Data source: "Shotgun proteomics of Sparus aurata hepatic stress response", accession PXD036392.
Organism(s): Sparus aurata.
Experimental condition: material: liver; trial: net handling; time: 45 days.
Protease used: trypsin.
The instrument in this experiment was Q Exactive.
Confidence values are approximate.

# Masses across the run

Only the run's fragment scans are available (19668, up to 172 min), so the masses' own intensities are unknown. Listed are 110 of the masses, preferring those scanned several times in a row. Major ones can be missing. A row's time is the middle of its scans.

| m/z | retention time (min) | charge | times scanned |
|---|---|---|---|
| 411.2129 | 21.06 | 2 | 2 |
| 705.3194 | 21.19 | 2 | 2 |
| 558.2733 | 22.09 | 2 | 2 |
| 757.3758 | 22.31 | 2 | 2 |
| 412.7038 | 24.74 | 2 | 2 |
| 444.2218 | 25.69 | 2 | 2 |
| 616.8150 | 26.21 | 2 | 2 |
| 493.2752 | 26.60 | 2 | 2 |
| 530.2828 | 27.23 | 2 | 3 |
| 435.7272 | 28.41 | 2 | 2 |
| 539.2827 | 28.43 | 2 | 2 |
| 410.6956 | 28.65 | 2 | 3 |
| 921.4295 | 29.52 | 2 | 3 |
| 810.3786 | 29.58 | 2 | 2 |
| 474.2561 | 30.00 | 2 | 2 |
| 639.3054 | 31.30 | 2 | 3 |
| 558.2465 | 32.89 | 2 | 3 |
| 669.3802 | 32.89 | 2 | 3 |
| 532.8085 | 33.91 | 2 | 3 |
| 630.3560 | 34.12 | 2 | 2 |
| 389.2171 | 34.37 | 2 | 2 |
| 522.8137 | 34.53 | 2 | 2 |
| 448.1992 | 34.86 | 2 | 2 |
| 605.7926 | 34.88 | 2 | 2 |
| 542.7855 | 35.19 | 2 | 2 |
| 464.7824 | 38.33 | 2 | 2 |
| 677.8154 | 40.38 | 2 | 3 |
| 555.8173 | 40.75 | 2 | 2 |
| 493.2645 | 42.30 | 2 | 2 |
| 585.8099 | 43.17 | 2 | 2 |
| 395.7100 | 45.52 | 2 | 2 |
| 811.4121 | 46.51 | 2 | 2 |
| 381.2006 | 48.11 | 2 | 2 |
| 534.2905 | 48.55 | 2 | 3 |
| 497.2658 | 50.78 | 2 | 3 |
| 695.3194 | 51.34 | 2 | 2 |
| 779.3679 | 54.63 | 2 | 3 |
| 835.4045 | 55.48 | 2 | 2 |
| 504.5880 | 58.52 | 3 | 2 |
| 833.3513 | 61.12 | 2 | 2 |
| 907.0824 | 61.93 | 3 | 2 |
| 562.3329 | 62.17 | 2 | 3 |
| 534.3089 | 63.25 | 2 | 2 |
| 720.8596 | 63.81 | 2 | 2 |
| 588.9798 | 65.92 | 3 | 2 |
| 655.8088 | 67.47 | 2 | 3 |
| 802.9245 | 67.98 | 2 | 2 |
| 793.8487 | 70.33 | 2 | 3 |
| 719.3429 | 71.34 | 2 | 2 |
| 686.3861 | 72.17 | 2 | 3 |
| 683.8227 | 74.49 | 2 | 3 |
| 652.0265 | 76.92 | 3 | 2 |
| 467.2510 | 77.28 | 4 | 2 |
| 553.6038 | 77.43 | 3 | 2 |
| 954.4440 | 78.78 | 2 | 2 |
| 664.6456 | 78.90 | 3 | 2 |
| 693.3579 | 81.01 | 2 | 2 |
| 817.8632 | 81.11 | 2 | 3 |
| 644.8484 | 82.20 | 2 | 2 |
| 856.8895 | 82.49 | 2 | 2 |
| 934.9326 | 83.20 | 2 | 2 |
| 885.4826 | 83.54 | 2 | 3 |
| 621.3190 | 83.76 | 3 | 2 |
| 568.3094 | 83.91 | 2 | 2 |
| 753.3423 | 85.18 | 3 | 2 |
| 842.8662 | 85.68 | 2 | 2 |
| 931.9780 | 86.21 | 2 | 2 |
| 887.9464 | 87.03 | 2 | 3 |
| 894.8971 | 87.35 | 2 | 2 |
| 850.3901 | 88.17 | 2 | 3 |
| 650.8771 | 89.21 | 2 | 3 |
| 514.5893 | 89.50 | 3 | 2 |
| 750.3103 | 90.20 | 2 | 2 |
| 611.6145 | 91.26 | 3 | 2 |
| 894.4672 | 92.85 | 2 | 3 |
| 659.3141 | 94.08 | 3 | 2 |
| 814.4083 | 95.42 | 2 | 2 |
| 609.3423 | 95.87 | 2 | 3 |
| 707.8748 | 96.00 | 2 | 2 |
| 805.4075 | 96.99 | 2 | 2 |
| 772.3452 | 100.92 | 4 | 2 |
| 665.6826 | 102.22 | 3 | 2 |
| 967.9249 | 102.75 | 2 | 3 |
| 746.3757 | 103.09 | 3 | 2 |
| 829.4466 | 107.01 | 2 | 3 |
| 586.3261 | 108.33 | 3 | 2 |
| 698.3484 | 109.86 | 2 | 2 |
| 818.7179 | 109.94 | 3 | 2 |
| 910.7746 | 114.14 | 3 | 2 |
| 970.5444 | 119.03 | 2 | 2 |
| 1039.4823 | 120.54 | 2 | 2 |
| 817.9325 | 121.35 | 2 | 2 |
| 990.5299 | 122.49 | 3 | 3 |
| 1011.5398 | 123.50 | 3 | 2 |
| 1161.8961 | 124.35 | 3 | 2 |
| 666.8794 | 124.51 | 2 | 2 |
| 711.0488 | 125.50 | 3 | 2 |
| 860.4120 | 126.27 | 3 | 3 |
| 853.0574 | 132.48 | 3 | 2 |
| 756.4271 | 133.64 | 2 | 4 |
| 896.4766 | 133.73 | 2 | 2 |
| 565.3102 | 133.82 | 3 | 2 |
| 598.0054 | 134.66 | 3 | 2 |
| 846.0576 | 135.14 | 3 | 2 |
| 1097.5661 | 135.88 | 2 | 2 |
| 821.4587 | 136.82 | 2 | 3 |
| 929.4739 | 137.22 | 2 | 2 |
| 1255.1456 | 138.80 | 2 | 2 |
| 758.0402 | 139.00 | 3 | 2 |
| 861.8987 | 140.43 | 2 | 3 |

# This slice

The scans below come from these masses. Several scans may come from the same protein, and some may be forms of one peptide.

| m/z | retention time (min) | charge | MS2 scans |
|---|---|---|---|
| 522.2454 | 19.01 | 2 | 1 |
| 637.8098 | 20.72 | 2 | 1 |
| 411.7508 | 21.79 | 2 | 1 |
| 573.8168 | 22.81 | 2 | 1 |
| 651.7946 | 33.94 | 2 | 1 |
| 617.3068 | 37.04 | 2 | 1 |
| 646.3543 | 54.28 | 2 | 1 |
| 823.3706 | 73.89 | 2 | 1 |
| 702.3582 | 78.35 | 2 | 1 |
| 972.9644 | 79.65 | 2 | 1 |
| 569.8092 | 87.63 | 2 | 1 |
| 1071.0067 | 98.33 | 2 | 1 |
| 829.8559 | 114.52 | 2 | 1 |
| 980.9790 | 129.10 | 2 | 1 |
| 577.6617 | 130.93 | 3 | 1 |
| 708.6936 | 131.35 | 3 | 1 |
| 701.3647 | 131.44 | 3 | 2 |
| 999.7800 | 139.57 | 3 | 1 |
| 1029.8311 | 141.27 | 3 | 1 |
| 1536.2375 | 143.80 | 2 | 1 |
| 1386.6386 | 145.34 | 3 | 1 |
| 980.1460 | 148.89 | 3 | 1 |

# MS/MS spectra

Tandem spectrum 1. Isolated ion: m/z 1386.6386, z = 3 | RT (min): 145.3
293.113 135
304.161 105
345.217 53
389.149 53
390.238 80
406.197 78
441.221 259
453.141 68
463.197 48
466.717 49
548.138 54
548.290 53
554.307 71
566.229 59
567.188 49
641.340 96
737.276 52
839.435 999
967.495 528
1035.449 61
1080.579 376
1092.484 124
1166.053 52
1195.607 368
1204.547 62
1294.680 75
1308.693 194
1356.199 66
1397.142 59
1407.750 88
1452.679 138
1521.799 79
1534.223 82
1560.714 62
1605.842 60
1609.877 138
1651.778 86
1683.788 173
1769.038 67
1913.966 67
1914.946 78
Likeliest peptide: LLYEC[+57.0215]NPMAYIMEQAGGMATTGSM[+15.9949]NVLDIQPTSIHER
Reliability: 0.40
Could also be: LLYEC[+57.0215]NPMAYIMEQAGGM[+15.9949]ATTGSMNVLDIQPTSIHER [0.40]; LLYEC[+57.0215]NPMAYIM[+15.9949]EQAGGMATTGSMNVLDIQPTSIHER [0.05]
Marked peaks (top candidate):
293.11 → internal-YE
304.16 → y2+
389.15 → internal-MEQ
390.24 → b3+
406.20 → internal-LYE
441.22 → y3+
453.14 → internal-YEC[+57.0215]
463.20 → internal-PMAY
554.31 → y4+
566.23 → internal-LYEC[+57.0215]
567.19 → internal-YEC[+57.0215]N
641.34 → y5+
839.44 → y7+
967.50 → y8+
1080.58 → y9+
1092.48 → b9+
1166.05 → y22++
1195.61 → y10+
1308.69 → y11+
1407.75 → y12+
1521.80 → y13+
1560.71 → y29-NH3++

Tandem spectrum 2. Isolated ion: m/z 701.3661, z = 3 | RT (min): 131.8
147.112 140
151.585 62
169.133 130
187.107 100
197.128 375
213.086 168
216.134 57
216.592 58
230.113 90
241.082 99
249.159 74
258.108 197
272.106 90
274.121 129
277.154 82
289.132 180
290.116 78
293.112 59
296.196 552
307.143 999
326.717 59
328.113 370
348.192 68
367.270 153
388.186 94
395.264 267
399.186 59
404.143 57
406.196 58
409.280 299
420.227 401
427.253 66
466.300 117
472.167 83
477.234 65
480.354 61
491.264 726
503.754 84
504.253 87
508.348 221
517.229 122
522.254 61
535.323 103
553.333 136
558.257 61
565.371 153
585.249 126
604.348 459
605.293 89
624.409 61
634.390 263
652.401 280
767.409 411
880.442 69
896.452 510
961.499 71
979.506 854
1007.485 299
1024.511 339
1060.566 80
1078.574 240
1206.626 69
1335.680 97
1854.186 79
Likeliest peptide: VPVVLGSPDDVQEYLAIC[+57.0215]K
Reliability: 0.98
Marked peaks:
147.11 → y1+
169.13 → a2+
197.13 → b2+
213.09 → internal-PD
230.11 → internal-QE-CO
249.16 → internal-YL-CO
258.11 → internal-QE
274.12 → internal-IC[+57.0215]
277.15 → internal-YL
289.13 → y2-H2O+
290.12 → y2-NH3+
293.11 → internal-EY
296.20 → b3+
307.14 → y2+
328.11 → internal-PDD
348.19 → internal-YLA
367.27 → a4+
388.19 → internal-EYL-H2O
395.26 → b4+
406.20 → internal-EYL
409.28 → internal-PVVL
420.23 → y3+
466.30 → internal-PVVLG
477.23 → internal-EYLA
480.35 → a5+
491.26 → y4+
503.75 → y8-H2O++
504.25 → y8-H2O++ 13C
508.35 → b5+
553.33 → internal-PVVLGS
565.37 → b6+
604.35 → y5+
624.41 → a7+
634.39 → b7-H2O+
652.40 → b7+
767.41 → y6+
896.45 → y7+
961.50 → b10-H2O+
979.51 → b10+
1007.49 → y8-NH3+
1024.51 → y8+
1060.57 → b11-H2O+
1078.57 → b11+
1206.63 → b12+
1335.68 → b13+

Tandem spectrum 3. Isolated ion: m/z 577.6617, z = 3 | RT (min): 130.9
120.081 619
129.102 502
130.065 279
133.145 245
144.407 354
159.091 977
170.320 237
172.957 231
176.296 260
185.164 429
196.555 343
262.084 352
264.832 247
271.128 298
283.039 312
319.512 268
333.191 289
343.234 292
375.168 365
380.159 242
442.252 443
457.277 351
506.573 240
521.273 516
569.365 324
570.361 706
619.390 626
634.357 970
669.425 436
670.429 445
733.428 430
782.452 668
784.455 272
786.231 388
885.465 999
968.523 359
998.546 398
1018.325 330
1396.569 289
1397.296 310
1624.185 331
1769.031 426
Likeliest peptide: KLDVLSNDLVINM[+15.9949]LK
Reliability: 0.90
Marked peaks:
129.10 → y1-H2O+
343.23 → y3-CH4SO+
375.17 → internal-INM[+15.9949]
457.28 → y4-CH4SO+
521.27 → y4+
569.37 → b5+
570.36 → y5-CH4SO+
634.36 → y5+
669.43 → y6-CH4SO+
733.43 → y6+
885.47 → b8+
998.55 → b9+

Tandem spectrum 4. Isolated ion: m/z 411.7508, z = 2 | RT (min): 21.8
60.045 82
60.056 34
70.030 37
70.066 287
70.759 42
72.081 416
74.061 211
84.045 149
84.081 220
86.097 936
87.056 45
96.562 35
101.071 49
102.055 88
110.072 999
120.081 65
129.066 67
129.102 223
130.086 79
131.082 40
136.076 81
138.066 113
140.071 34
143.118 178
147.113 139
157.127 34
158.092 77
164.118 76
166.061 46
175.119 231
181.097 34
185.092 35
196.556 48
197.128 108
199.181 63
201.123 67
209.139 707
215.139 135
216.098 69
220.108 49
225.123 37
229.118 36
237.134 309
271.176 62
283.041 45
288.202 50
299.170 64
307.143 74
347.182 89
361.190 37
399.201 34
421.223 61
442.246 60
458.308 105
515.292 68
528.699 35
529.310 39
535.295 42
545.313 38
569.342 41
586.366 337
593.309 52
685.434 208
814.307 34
Likeliest peptide: HVQGILR
Reliability: 0.75
Marked peaks:
72.08 → Imm-V
84.05 → Imm-Q-NH3
86.10 → Imm-L/I
101.07 → Imm-Q
110.07 → Imm-H
158.09 → y1-NH3+
175.12 → y1+
209.14 → a2+
237.13 → b2+
271.18 → y2-NH3+
288.20 → y2+
299.17 → internal-QGI
347.18 → b3-H2O+
458.31 → y4+
535.30 → b5+
569.34 → y5-NH3+
586.37 → y5+
685.43 → y6+

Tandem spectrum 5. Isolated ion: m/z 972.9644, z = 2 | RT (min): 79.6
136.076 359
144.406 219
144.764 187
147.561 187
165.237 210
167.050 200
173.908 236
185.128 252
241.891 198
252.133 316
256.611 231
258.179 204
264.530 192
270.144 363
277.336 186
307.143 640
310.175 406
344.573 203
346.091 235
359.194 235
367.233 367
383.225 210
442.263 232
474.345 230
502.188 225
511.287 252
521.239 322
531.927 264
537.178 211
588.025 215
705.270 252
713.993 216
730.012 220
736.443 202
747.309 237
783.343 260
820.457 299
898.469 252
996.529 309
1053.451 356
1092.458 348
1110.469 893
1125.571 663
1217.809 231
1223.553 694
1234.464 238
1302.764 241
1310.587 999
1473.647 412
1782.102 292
Likeliest peptide: IASSLYSLGTQDSTDVC[+57.0215]K
Reliability: 0.99
Marked peaks:
136.08 → Imm-Y
185.13 → b2+
307.14 → y2+
359.19 → b4+
521.24 → y4+
1053.45 → y9+
1092.46 → y10-H2O+
1110.47 → y10+
1223.55 → y11+
1310.59 → y12+
1473.65 → y13+

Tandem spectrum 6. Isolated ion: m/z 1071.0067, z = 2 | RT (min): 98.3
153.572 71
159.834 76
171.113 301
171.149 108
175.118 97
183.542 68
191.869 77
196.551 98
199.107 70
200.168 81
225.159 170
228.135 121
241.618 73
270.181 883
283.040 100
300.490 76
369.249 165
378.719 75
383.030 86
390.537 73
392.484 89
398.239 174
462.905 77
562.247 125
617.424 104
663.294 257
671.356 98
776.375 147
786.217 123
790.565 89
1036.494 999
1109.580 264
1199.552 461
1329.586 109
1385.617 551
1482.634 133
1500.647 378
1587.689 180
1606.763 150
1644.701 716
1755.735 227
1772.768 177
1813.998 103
Likeliest peptide: GLVVQGSN[+0.9840]GEYPYLTEEER
Reliability: 0.99
Marked peaks:
171.11 → b2+
175.12 → y1+
228.14 → internal-VQ
270.18 → b3+
369.25 → b4+
562.25 → y4+
663.29 → y5+
776.38 → y6+
1036.49 → y8+
1199.55 → y9+
1385.62 → y11+
1482.63 → y12-H2O+
1500.65 → y12+
1587.69 → y13+
1644.70 → y14+
1755.74 → y15-NH3+
1772.77 → y15+

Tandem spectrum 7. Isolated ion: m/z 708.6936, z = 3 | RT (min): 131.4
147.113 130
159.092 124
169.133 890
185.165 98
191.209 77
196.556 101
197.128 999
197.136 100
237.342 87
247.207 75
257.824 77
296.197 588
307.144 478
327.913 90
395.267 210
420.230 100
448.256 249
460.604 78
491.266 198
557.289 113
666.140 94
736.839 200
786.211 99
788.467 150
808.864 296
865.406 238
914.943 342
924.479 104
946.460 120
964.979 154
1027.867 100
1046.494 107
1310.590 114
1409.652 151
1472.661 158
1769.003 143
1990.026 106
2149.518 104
Relative to scan 2, this peptide measures about 21.98 Da heavier. Recurring here: that scan's b2+, b3+, b4+, y1+, y2+, y3+ and y4+. Shifted by that mass: that scan's y8+ to 1046.49.
Likeliest peptide: VPVVLGSPDDVQEYLAIC[+57.0215]K and a sodium ion in place of a proton (+21.982 Da), position not fixed by the fragments
Reliability: 0.90
Marked peaks:
147.11 → y1+
169.13 → a2+
197.13 → b2+
296.20 → b3+
307.14 → y2+
395.27 → b4+
420.23 → y3+
491.27 → y4+
736.84 → y12++
808.86 → y14++
865.41 → y15++
914.94 → y16++
1046.49 → y8+
1472.66 → y12+

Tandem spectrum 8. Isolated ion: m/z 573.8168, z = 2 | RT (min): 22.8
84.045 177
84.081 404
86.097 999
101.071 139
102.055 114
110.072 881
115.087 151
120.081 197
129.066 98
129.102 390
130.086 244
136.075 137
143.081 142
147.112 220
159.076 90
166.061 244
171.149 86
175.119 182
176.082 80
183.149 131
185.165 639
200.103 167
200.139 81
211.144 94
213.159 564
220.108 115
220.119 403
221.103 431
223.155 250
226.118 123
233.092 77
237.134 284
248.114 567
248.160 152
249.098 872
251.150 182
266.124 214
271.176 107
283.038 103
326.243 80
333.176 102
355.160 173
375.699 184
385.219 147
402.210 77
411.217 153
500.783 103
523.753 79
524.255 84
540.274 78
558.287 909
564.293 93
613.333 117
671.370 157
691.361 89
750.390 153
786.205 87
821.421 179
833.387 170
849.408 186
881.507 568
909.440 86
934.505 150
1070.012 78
Likeliest peptide: QHPILPQEGK
Reliability: 0.99
Marked peaks:
84.05 → Imm-E-H2O
84.08 → Imm-K-NH3
86.10 → Imm-L/I
101.07 → a1+
102.06 → Imm-E
110.07 → Imm-H
129.10 → y1-H2O+
130.09 → y1-NH3+
147.11 → y1+
183.15 → internal-PI-CO
211.14 → internal-PI
226.12 → internal-PQ
248.11 → b2-H2O+
249.10 → b2-NH3+
266.12 → b2+
333.18 → y3+
355.16 → internal-PQE
500.78 → y9-H2O++
540.27 → y5-H2O+
558.29 → y5+
671.37 → y6+
881.51 → y8+

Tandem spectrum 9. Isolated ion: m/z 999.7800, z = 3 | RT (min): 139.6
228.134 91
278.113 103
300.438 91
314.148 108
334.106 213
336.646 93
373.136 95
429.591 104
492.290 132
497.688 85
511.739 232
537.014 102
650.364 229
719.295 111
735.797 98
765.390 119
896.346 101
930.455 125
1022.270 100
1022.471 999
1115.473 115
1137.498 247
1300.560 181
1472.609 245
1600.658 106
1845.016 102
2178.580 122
Likeliest peptide: SLYNEELVSM[+15.9949]DVQGDYDPC[+57.0215]DASGFIR at M+1
Reliability: 0.85
Marked peaks:
228.13 → internal-VQ
278.11 → internal-YN
373.14 → internal-NEE
492.29 → y4+
511.74 → y9++
650.36 → y6+
765.39 → y7+
930.46 → b8-H2O+
1022.47 → y9+
1137.50 → y10+
1300.56 → y11+
1472.61 → y13+
1600.66 → y14+

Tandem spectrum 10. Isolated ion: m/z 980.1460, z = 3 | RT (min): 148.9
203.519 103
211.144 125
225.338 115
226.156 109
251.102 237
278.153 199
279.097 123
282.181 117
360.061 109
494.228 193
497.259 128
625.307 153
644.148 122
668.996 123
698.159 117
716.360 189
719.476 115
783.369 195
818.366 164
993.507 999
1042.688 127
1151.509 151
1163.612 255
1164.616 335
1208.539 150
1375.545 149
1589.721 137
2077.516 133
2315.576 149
Likeliest peptide: DYLTSTHFWGPVANWGLPIAAFTDMK
Reliability: 0.90
Marked peaks:
211.14 → internal-LP
251.10 → a2+
278.15 → y2+
279.10 → b2+
282.18 → internal-PIA
494.23 → y4+
497.26 → y9++
625.31 → internal-PVANWG
783.37 → y7+
818.37 → b7+
993.51 → y9+
1151.51 → b9+
1163.61 → y11+
1164.62 → y11+ 13C
1208.54 → b10+
1589.72 → b14+

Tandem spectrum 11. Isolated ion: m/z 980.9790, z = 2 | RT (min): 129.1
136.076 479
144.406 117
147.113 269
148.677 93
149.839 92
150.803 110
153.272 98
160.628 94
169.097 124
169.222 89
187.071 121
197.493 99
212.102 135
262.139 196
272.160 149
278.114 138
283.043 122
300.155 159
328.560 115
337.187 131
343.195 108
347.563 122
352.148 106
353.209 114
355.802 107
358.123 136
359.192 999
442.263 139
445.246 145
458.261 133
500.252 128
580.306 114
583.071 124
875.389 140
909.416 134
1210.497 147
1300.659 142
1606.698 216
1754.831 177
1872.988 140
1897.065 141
Likeliest peptide: GEIASLADQFQDDLVPDK
Reliability: 0.90
Marked peaks:
147.11 → y1+
187.07 → b2+
262.14 → y2+
272.16 → a3+
300.16 → b3+
343.20 → internal-ASLA
359.19 → y3+
458.26 → y4+

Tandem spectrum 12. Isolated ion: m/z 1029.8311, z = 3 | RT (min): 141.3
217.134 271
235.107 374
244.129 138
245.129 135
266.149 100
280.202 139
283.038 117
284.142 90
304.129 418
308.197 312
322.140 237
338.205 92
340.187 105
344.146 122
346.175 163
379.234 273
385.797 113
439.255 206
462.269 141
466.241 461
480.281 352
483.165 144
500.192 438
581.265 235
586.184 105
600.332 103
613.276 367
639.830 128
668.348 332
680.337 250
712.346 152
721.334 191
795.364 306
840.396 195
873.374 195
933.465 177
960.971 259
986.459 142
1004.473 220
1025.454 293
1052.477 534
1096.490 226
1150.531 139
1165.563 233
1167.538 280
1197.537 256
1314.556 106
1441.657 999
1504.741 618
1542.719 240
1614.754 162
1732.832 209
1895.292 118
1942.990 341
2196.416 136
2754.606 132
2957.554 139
Likeliest peptide: TAAAGM[+15.9949]DLSGIYPPIATPFTATEDVDYQR
Reliability: 0.90
Marked peaks:
244.13 → b3+
308.20 → internal-PPI
344.15 → internal-EDV
346.18 → internal-TPF
379.23 → internal-PPIA
466.24 → y3+
480.28 → internal-PPIAT
581.27 → y4+
680.34 → y5+
721.33 → y12++
795.36 → y6+
873.37 → b10-H2O+
960.97 → y17++
986.46 → b11-H2O+
1004.47 → b11+
1025.45 → y8+
1096.49 → y9+
1167.54 → b12+
1197.54 → y10+
1441.66 → y12+
1542.72 → y13+

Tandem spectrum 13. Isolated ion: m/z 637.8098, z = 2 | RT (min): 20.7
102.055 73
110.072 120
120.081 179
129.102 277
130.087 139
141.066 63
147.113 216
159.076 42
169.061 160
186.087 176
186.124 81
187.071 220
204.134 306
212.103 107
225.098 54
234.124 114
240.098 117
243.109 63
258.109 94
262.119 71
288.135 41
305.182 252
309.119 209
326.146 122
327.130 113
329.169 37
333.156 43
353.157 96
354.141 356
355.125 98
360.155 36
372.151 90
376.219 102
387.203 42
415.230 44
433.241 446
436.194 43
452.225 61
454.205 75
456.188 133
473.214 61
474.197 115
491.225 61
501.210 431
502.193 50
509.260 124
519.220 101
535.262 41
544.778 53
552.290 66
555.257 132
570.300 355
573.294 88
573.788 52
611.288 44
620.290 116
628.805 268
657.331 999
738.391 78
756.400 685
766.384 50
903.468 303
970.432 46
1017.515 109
Likeliest peptide: EGANFVSHGATGK
Reliability: 0.99
Marked peaks:
102.06 → a1+
110.07 → Imm-H
120.08 → Imm-F
129.10 → y1-H2O+
130.09 → y1-NH3+
147.11 → y1+
159.08 → a2+
169.06 → b2-H2O+
186.09 → internal-AN
186.12 → y2-H2O+
187.07 → b2+
204.13 → y2+
225.10 → internal-SH
234.12 → internal-NF-CO
240.10 → b3-H2O+
243.11 → internal-GAN
258.11 → b3+
262.12 → internal-NF
305.18 → y3+
329.17 → y7++
333.16 → internal-ANF
353.16 → internal-SHGA
354.14 → b4-H2O+
355.13 → b4-NH3+
372.15 → b4+
376.22 → y4+
415.23 → y5-H2O+
433.24 → y5+
491.23 → a5+
501.21 → b5-H2O+
502.19 → b5-NH3+
509.26 → y10++
519.22 → b5+
544.78 → y11++
552.29 → y6-H2O+
570.30 → y6+
573.29 → y12++
628.81 → parent-H2O++
657.33 → y7+
738.39 → y8-H2O+
756.40 → y8+
903.47 → y9+
970.43 → b10+
1017.52 → y10+

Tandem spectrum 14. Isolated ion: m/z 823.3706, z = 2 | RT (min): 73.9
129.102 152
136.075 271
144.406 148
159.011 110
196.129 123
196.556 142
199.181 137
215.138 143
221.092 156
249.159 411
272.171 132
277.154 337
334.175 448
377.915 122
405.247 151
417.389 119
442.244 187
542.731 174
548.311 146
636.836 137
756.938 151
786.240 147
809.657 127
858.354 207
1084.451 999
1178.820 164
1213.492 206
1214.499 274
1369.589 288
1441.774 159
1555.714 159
Likeliest peptide: IYGVEPEGAC[+57.0215]TMYR
Reliability: 0.90
Marked peaks:
136.08 → Imm-Y
221.09 → internal-YG
249.16 → a2+
277.15 → b2+
334.18 → b3+
542.73 → y9++
858.35 → y7+
1084.45 → y9+
1213.49 → y10+
1214.50 → y10+ 13C
1369.59 → y12+

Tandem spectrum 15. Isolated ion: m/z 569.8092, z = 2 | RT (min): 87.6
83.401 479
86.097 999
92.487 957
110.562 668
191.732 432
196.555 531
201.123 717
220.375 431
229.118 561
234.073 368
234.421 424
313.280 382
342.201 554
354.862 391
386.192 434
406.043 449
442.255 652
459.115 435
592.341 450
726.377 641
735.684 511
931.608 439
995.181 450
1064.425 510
Likeliest peptide: DILAPPDLER
Reliability: 0.90
Marked peaks:
86.10 → Imm-L/I
201.12 → a2+
229.12 → b2+
342.20 → b3+
726.38 → y6+

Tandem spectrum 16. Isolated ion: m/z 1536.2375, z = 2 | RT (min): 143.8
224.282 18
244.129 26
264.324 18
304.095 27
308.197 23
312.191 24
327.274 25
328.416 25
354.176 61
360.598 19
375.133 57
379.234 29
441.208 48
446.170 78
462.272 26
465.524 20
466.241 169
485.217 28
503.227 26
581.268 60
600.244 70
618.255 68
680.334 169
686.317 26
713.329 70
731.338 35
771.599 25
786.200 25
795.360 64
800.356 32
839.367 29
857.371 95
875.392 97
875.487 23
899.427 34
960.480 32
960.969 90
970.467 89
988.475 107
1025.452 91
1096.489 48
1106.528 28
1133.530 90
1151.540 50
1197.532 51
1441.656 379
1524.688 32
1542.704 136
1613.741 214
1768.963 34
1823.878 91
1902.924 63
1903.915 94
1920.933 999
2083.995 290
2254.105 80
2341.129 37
Relative to scan 12, this peptide measures about 16.01 Da lighter. The peaks in common include scan 12's y5+, y6+, y8+, y9+, y10+, y12+, y13+ and y17++. Moved by the same mass: that scan's b11+ to 988.48, b12+ to 1151.54.
Likeliest peptide: TAAAGMDLSGIYPPIATPFTATEDVDYQR
Reliability: 0.99
Marked peaks:
244.13 → b3+
304.10 → internal-GMD
308.20 → internal-PPI
354.18 → b5-H2O+
375.13 → internal-AGMD
379.23 → internal-PPIA
466.24 → y3+
485.22 → b6-H2O+
503.23 → b6+
581.27 → y4+
600.24 → b7-H2O+
618.26 → b7+
680.33 → y5+
713.33 → b8-H2O+
731.34 → b8+
795.36 → y6+
800.36 → b9-H2O+
875.39 → b10+
960.48 → a11+
960.97 → y17++
970.47 → b11-H2O+
988.48 → b11+
1025.45 → y8+
1096.49 → y9+
1133.53 → b12-H2O+
1151.54 → b12+
1197.53 → y10+
1441.66 → y12+
1524.69 → y13-H2O+
1542.70 → y13+
1613.74 → y14+
1823.88 → y16+
1902.92 → y17-H2O+
1903.92 → y17-NH3+
1920.93 → y17+
2084.00 → y18+
2254.11 → y20+
2341.13 → y21+

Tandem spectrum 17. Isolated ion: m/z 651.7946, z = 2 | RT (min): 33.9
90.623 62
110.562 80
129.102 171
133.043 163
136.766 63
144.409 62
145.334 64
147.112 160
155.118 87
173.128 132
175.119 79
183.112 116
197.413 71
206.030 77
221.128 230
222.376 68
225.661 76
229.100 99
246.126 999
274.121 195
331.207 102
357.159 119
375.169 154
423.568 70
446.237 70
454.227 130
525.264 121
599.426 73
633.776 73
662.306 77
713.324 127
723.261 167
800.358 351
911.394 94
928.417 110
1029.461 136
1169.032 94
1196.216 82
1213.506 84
Likeliest peptide: C[+57.0215]LTQSGMAGSYK
Reliability: 0.99
Marked peaks:
129.10 → y1-H2O+
133.04 → a1+
147.11 → y1+
246.13 → a2+
274.12 → b2+
357.16 → b3-H2O+
375.17 → b3+
454.23 → y4+
525.26 → y5+
713.32 → y7+
800.36 → y8+
911.39 → y9-NH3+
928.42 → y9+
1029.46 → y10+

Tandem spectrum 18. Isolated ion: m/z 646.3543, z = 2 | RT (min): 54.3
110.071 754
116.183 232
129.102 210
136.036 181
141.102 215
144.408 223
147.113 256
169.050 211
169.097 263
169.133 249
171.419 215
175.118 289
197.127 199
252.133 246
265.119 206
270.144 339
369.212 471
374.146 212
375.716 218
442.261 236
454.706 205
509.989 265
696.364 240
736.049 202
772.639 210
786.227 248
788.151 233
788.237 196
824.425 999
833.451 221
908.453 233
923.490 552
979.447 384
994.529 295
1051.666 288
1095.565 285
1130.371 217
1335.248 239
Likeliest peptide: VPTAVGAAVTYSR
Reliability: 0.99
Marked peaks:
169.13 → a2+
175.12 → y1+
197.13 → b2+
252.13 → internal-PTA-H2O
270.14 → internal-PTA
369.21 → b4+
696.36 → y6+
824.43 → y8+
923.49 → y9+
994.53 → y10+
1095.57 → y11+

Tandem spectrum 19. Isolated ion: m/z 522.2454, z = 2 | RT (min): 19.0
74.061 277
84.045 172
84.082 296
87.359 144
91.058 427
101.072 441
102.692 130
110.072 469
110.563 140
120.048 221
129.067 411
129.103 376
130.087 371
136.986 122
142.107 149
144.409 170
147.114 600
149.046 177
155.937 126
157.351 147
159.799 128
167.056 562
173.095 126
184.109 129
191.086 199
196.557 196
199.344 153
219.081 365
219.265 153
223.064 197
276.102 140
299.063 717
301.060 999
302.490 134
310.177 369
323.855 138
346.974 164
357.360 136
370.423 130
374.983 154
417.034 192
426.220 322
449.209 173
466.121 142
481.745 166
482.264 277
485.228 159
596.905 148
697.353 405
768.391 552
Likeliest peptide: GAM[+15.9949]ATNTAYK
Reliability: 0.99
Marked peaks:
74.06 → Imm-T
84.08 → Imm-K-NH3
101.07 → a2+
129.07 → b2+
129.10 → y1-H2O+
130.09 → y1-NH3+
147.11 → y1+
276.10 → b3+
310.18 → y2+
449.21 → y8-H2O++
482.26 → y4+
697.35 → y6+
768.39 → y7+

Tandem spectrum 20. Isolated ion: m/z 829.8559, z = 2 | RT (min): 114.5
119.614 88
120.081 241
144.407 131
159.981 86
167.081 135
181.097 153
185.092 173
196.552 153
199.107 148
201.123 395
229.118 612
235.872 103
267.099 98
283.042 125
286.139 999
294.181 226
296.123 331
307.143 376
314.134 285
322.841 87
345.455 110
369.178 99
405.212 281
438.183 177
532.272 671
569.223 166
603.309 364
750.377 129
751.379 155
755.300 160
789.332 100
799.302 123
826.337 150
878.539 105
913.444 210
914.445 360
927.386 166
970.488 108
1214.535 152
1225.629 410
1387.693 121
Likeliest peptide: PSEMTSVTAWMMC[+57.0215]K
Reliability: 0.99
Marked peaks:
167.08 → b2-H2O+
185.09 → b2+
286.14 → a3+
296.12 → b3-H2O+
307.14 → y2+
314.13 → b3+
438.18 → y3+
569.22 → y4+
755.30 → y5+
826.34 → y6+
927.39 → y7+
1214.54 → y10+

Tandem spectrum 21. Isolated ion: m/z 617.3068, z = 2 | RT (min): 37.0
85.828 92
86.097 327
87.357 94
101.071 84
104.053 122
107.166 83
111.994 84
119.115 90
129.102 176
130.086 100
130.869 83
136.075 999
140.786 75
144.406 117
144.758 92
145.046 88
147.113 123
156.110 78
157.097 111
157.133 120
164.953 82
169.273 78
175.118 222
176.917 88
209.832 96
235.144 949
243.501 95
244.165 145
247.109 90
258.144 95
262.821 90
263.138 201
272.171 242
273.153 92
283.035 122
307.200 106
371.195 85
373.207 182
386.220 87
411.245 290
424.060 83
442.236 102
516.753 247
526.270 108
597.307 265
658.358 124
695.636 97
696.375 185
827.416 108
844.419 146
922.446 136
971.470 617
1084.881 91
Likeliest peptide: YVGSMVADVHR
Reliability: 0.99
Marked peaks:
104.05 → Imm-M
129.10 → internal-VG-CO
136.08 → Imm-Y
157.10 → internal-VG
175.12 → y1+
235.14 → a2+
263.14 → b2+
411.25 → y3+
526.27 → y4+
597.31 → y5+
696.38 → y6+
827.42 → y7+
971.47 → y9+

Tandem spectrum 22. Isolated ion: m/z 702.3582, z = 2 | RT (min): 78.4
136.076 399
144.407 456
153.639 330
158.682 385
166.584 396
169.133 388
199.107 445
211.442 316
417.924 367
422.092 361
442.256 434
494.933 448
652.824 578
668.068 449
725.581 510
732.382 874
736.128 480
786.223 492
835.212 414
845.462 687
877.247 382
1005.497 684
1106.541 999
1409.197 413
Likeliest peptide: VPTTC[+57.0215]LMNVVNR
Reliability: 0.90
Marked peaks:
169.13 → a2+
652.82 → y11++
732.38 → y6+
845.46 → y7+
1005.50 → y8+
1106.54 → y9+

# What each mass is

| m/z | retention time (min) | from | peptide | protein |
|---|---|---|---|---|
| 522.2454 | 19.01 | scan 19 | GAM[+15.9949]ATNTAYK | tstd1 |
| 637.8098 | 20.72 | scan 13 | EGANFVSHGATGK | ASS1 |
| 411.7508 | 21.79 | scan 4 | HVQGILR (uncertain) | SNRPG, if the peptide is right |
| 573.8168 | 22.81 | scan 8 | QHPILPQEGK | MARS1 |
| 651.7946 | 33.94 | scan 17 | C[+57.0215]LTQSGMAGSYK | sri |
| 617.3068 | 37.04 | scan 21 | YVGSMVADVHR | fbp1b |
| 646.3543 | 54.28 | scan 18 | VPTAVGAAVTYSR | ATP5L |
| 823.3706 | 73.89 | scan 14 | IYGVEPEGAC[+57.0215]TMYR | srr |
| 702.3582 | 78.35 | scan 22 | VPTTC[+57.0215]LMNVVNR | srr |
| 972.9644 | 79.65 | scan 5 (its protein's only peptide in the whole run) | IASSLYSLGTQDSTDVC[+57.0215]K | SNX6 (rests on one peptide) |
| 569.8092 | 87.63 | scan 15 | DILAPPDLER | pyroxd2 |
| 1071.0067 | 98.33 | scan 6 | GLVVQGSN[+0.9840]GEYPYLTEEER | HOGA1 |
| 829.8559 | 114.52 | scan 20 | PSEMTSVTAWMMC[+57.0215]K | ALDH8A1 |
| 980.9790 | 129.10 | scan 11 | GEIASLADQFQDDLVPDK | ACO2 |
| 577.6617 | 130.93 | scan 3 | KLDVLSNDLVINM[+15.9949]LK | fbp1b |
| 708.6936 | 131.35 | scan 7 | VPVVLGSPDDVQEYLAIC[+57.0215]K plus a sodium ion in place of a proton (+21.982 Da), site not determined | fbp1b |
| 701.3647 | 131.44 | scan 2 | VPVVLGSPDDVQEYLAIC[+57.0215]K | fbp1b |
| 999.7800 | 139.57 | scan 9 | SLYNEELVSM[+15.9949]DVQGDYDPC[+57.0215]DASGFIR at M+1 | ASS1 |
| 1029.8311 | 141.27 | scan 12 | TAAAGM[+15.9949]DLSGIYPPIATPFTATEDVDYQR | HOGA1 |
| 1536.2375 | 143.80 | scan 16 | TAAAGMDLSGIYPPIATPFTATEDVDYQR | HOGA1 |
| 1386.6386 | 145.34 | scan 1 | LLYEC[+57.0215]NPMAYIMEQAGGMATTGSM[+15.9949]NVLDIQPTSIHER (site uncertain) | fbp1b |
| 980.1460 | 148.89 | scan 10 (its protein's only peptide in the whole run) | DYLTSTHFWGPVANWGLPIAAFTDMK | MPC1 (rests on one peptide) |

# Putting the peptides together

- Scans 1, 2, 3, 7 and 21: 4 peptides of Fructose-1,6-bisphosphatase 1 (fbp1b, A0A671VE97). These scans cover residues 73-87, 245-255 and 278-333 of its 337 residues.
- Scans 6, 12 and 16: 2 peptides of 4-hydroxy-2-oxoglutarate aldolase, mitochondrial (HOGA1, A0A671WT36). These scans cover residues 29-57 and 72-90 of its 328 residues.
- Scans 9 and 13: 2 peptides of Argininosuccinate synthase (ASS1, A0A671YST2). These scans cover residues 108-120 and 367-392 of its 412 residues.
- Scans 14 and 22: 2 peptides of L-serine deaminase (srr, A0A671YXE8). These scans cover residues 129-140 and 206-219 of its 323 residues.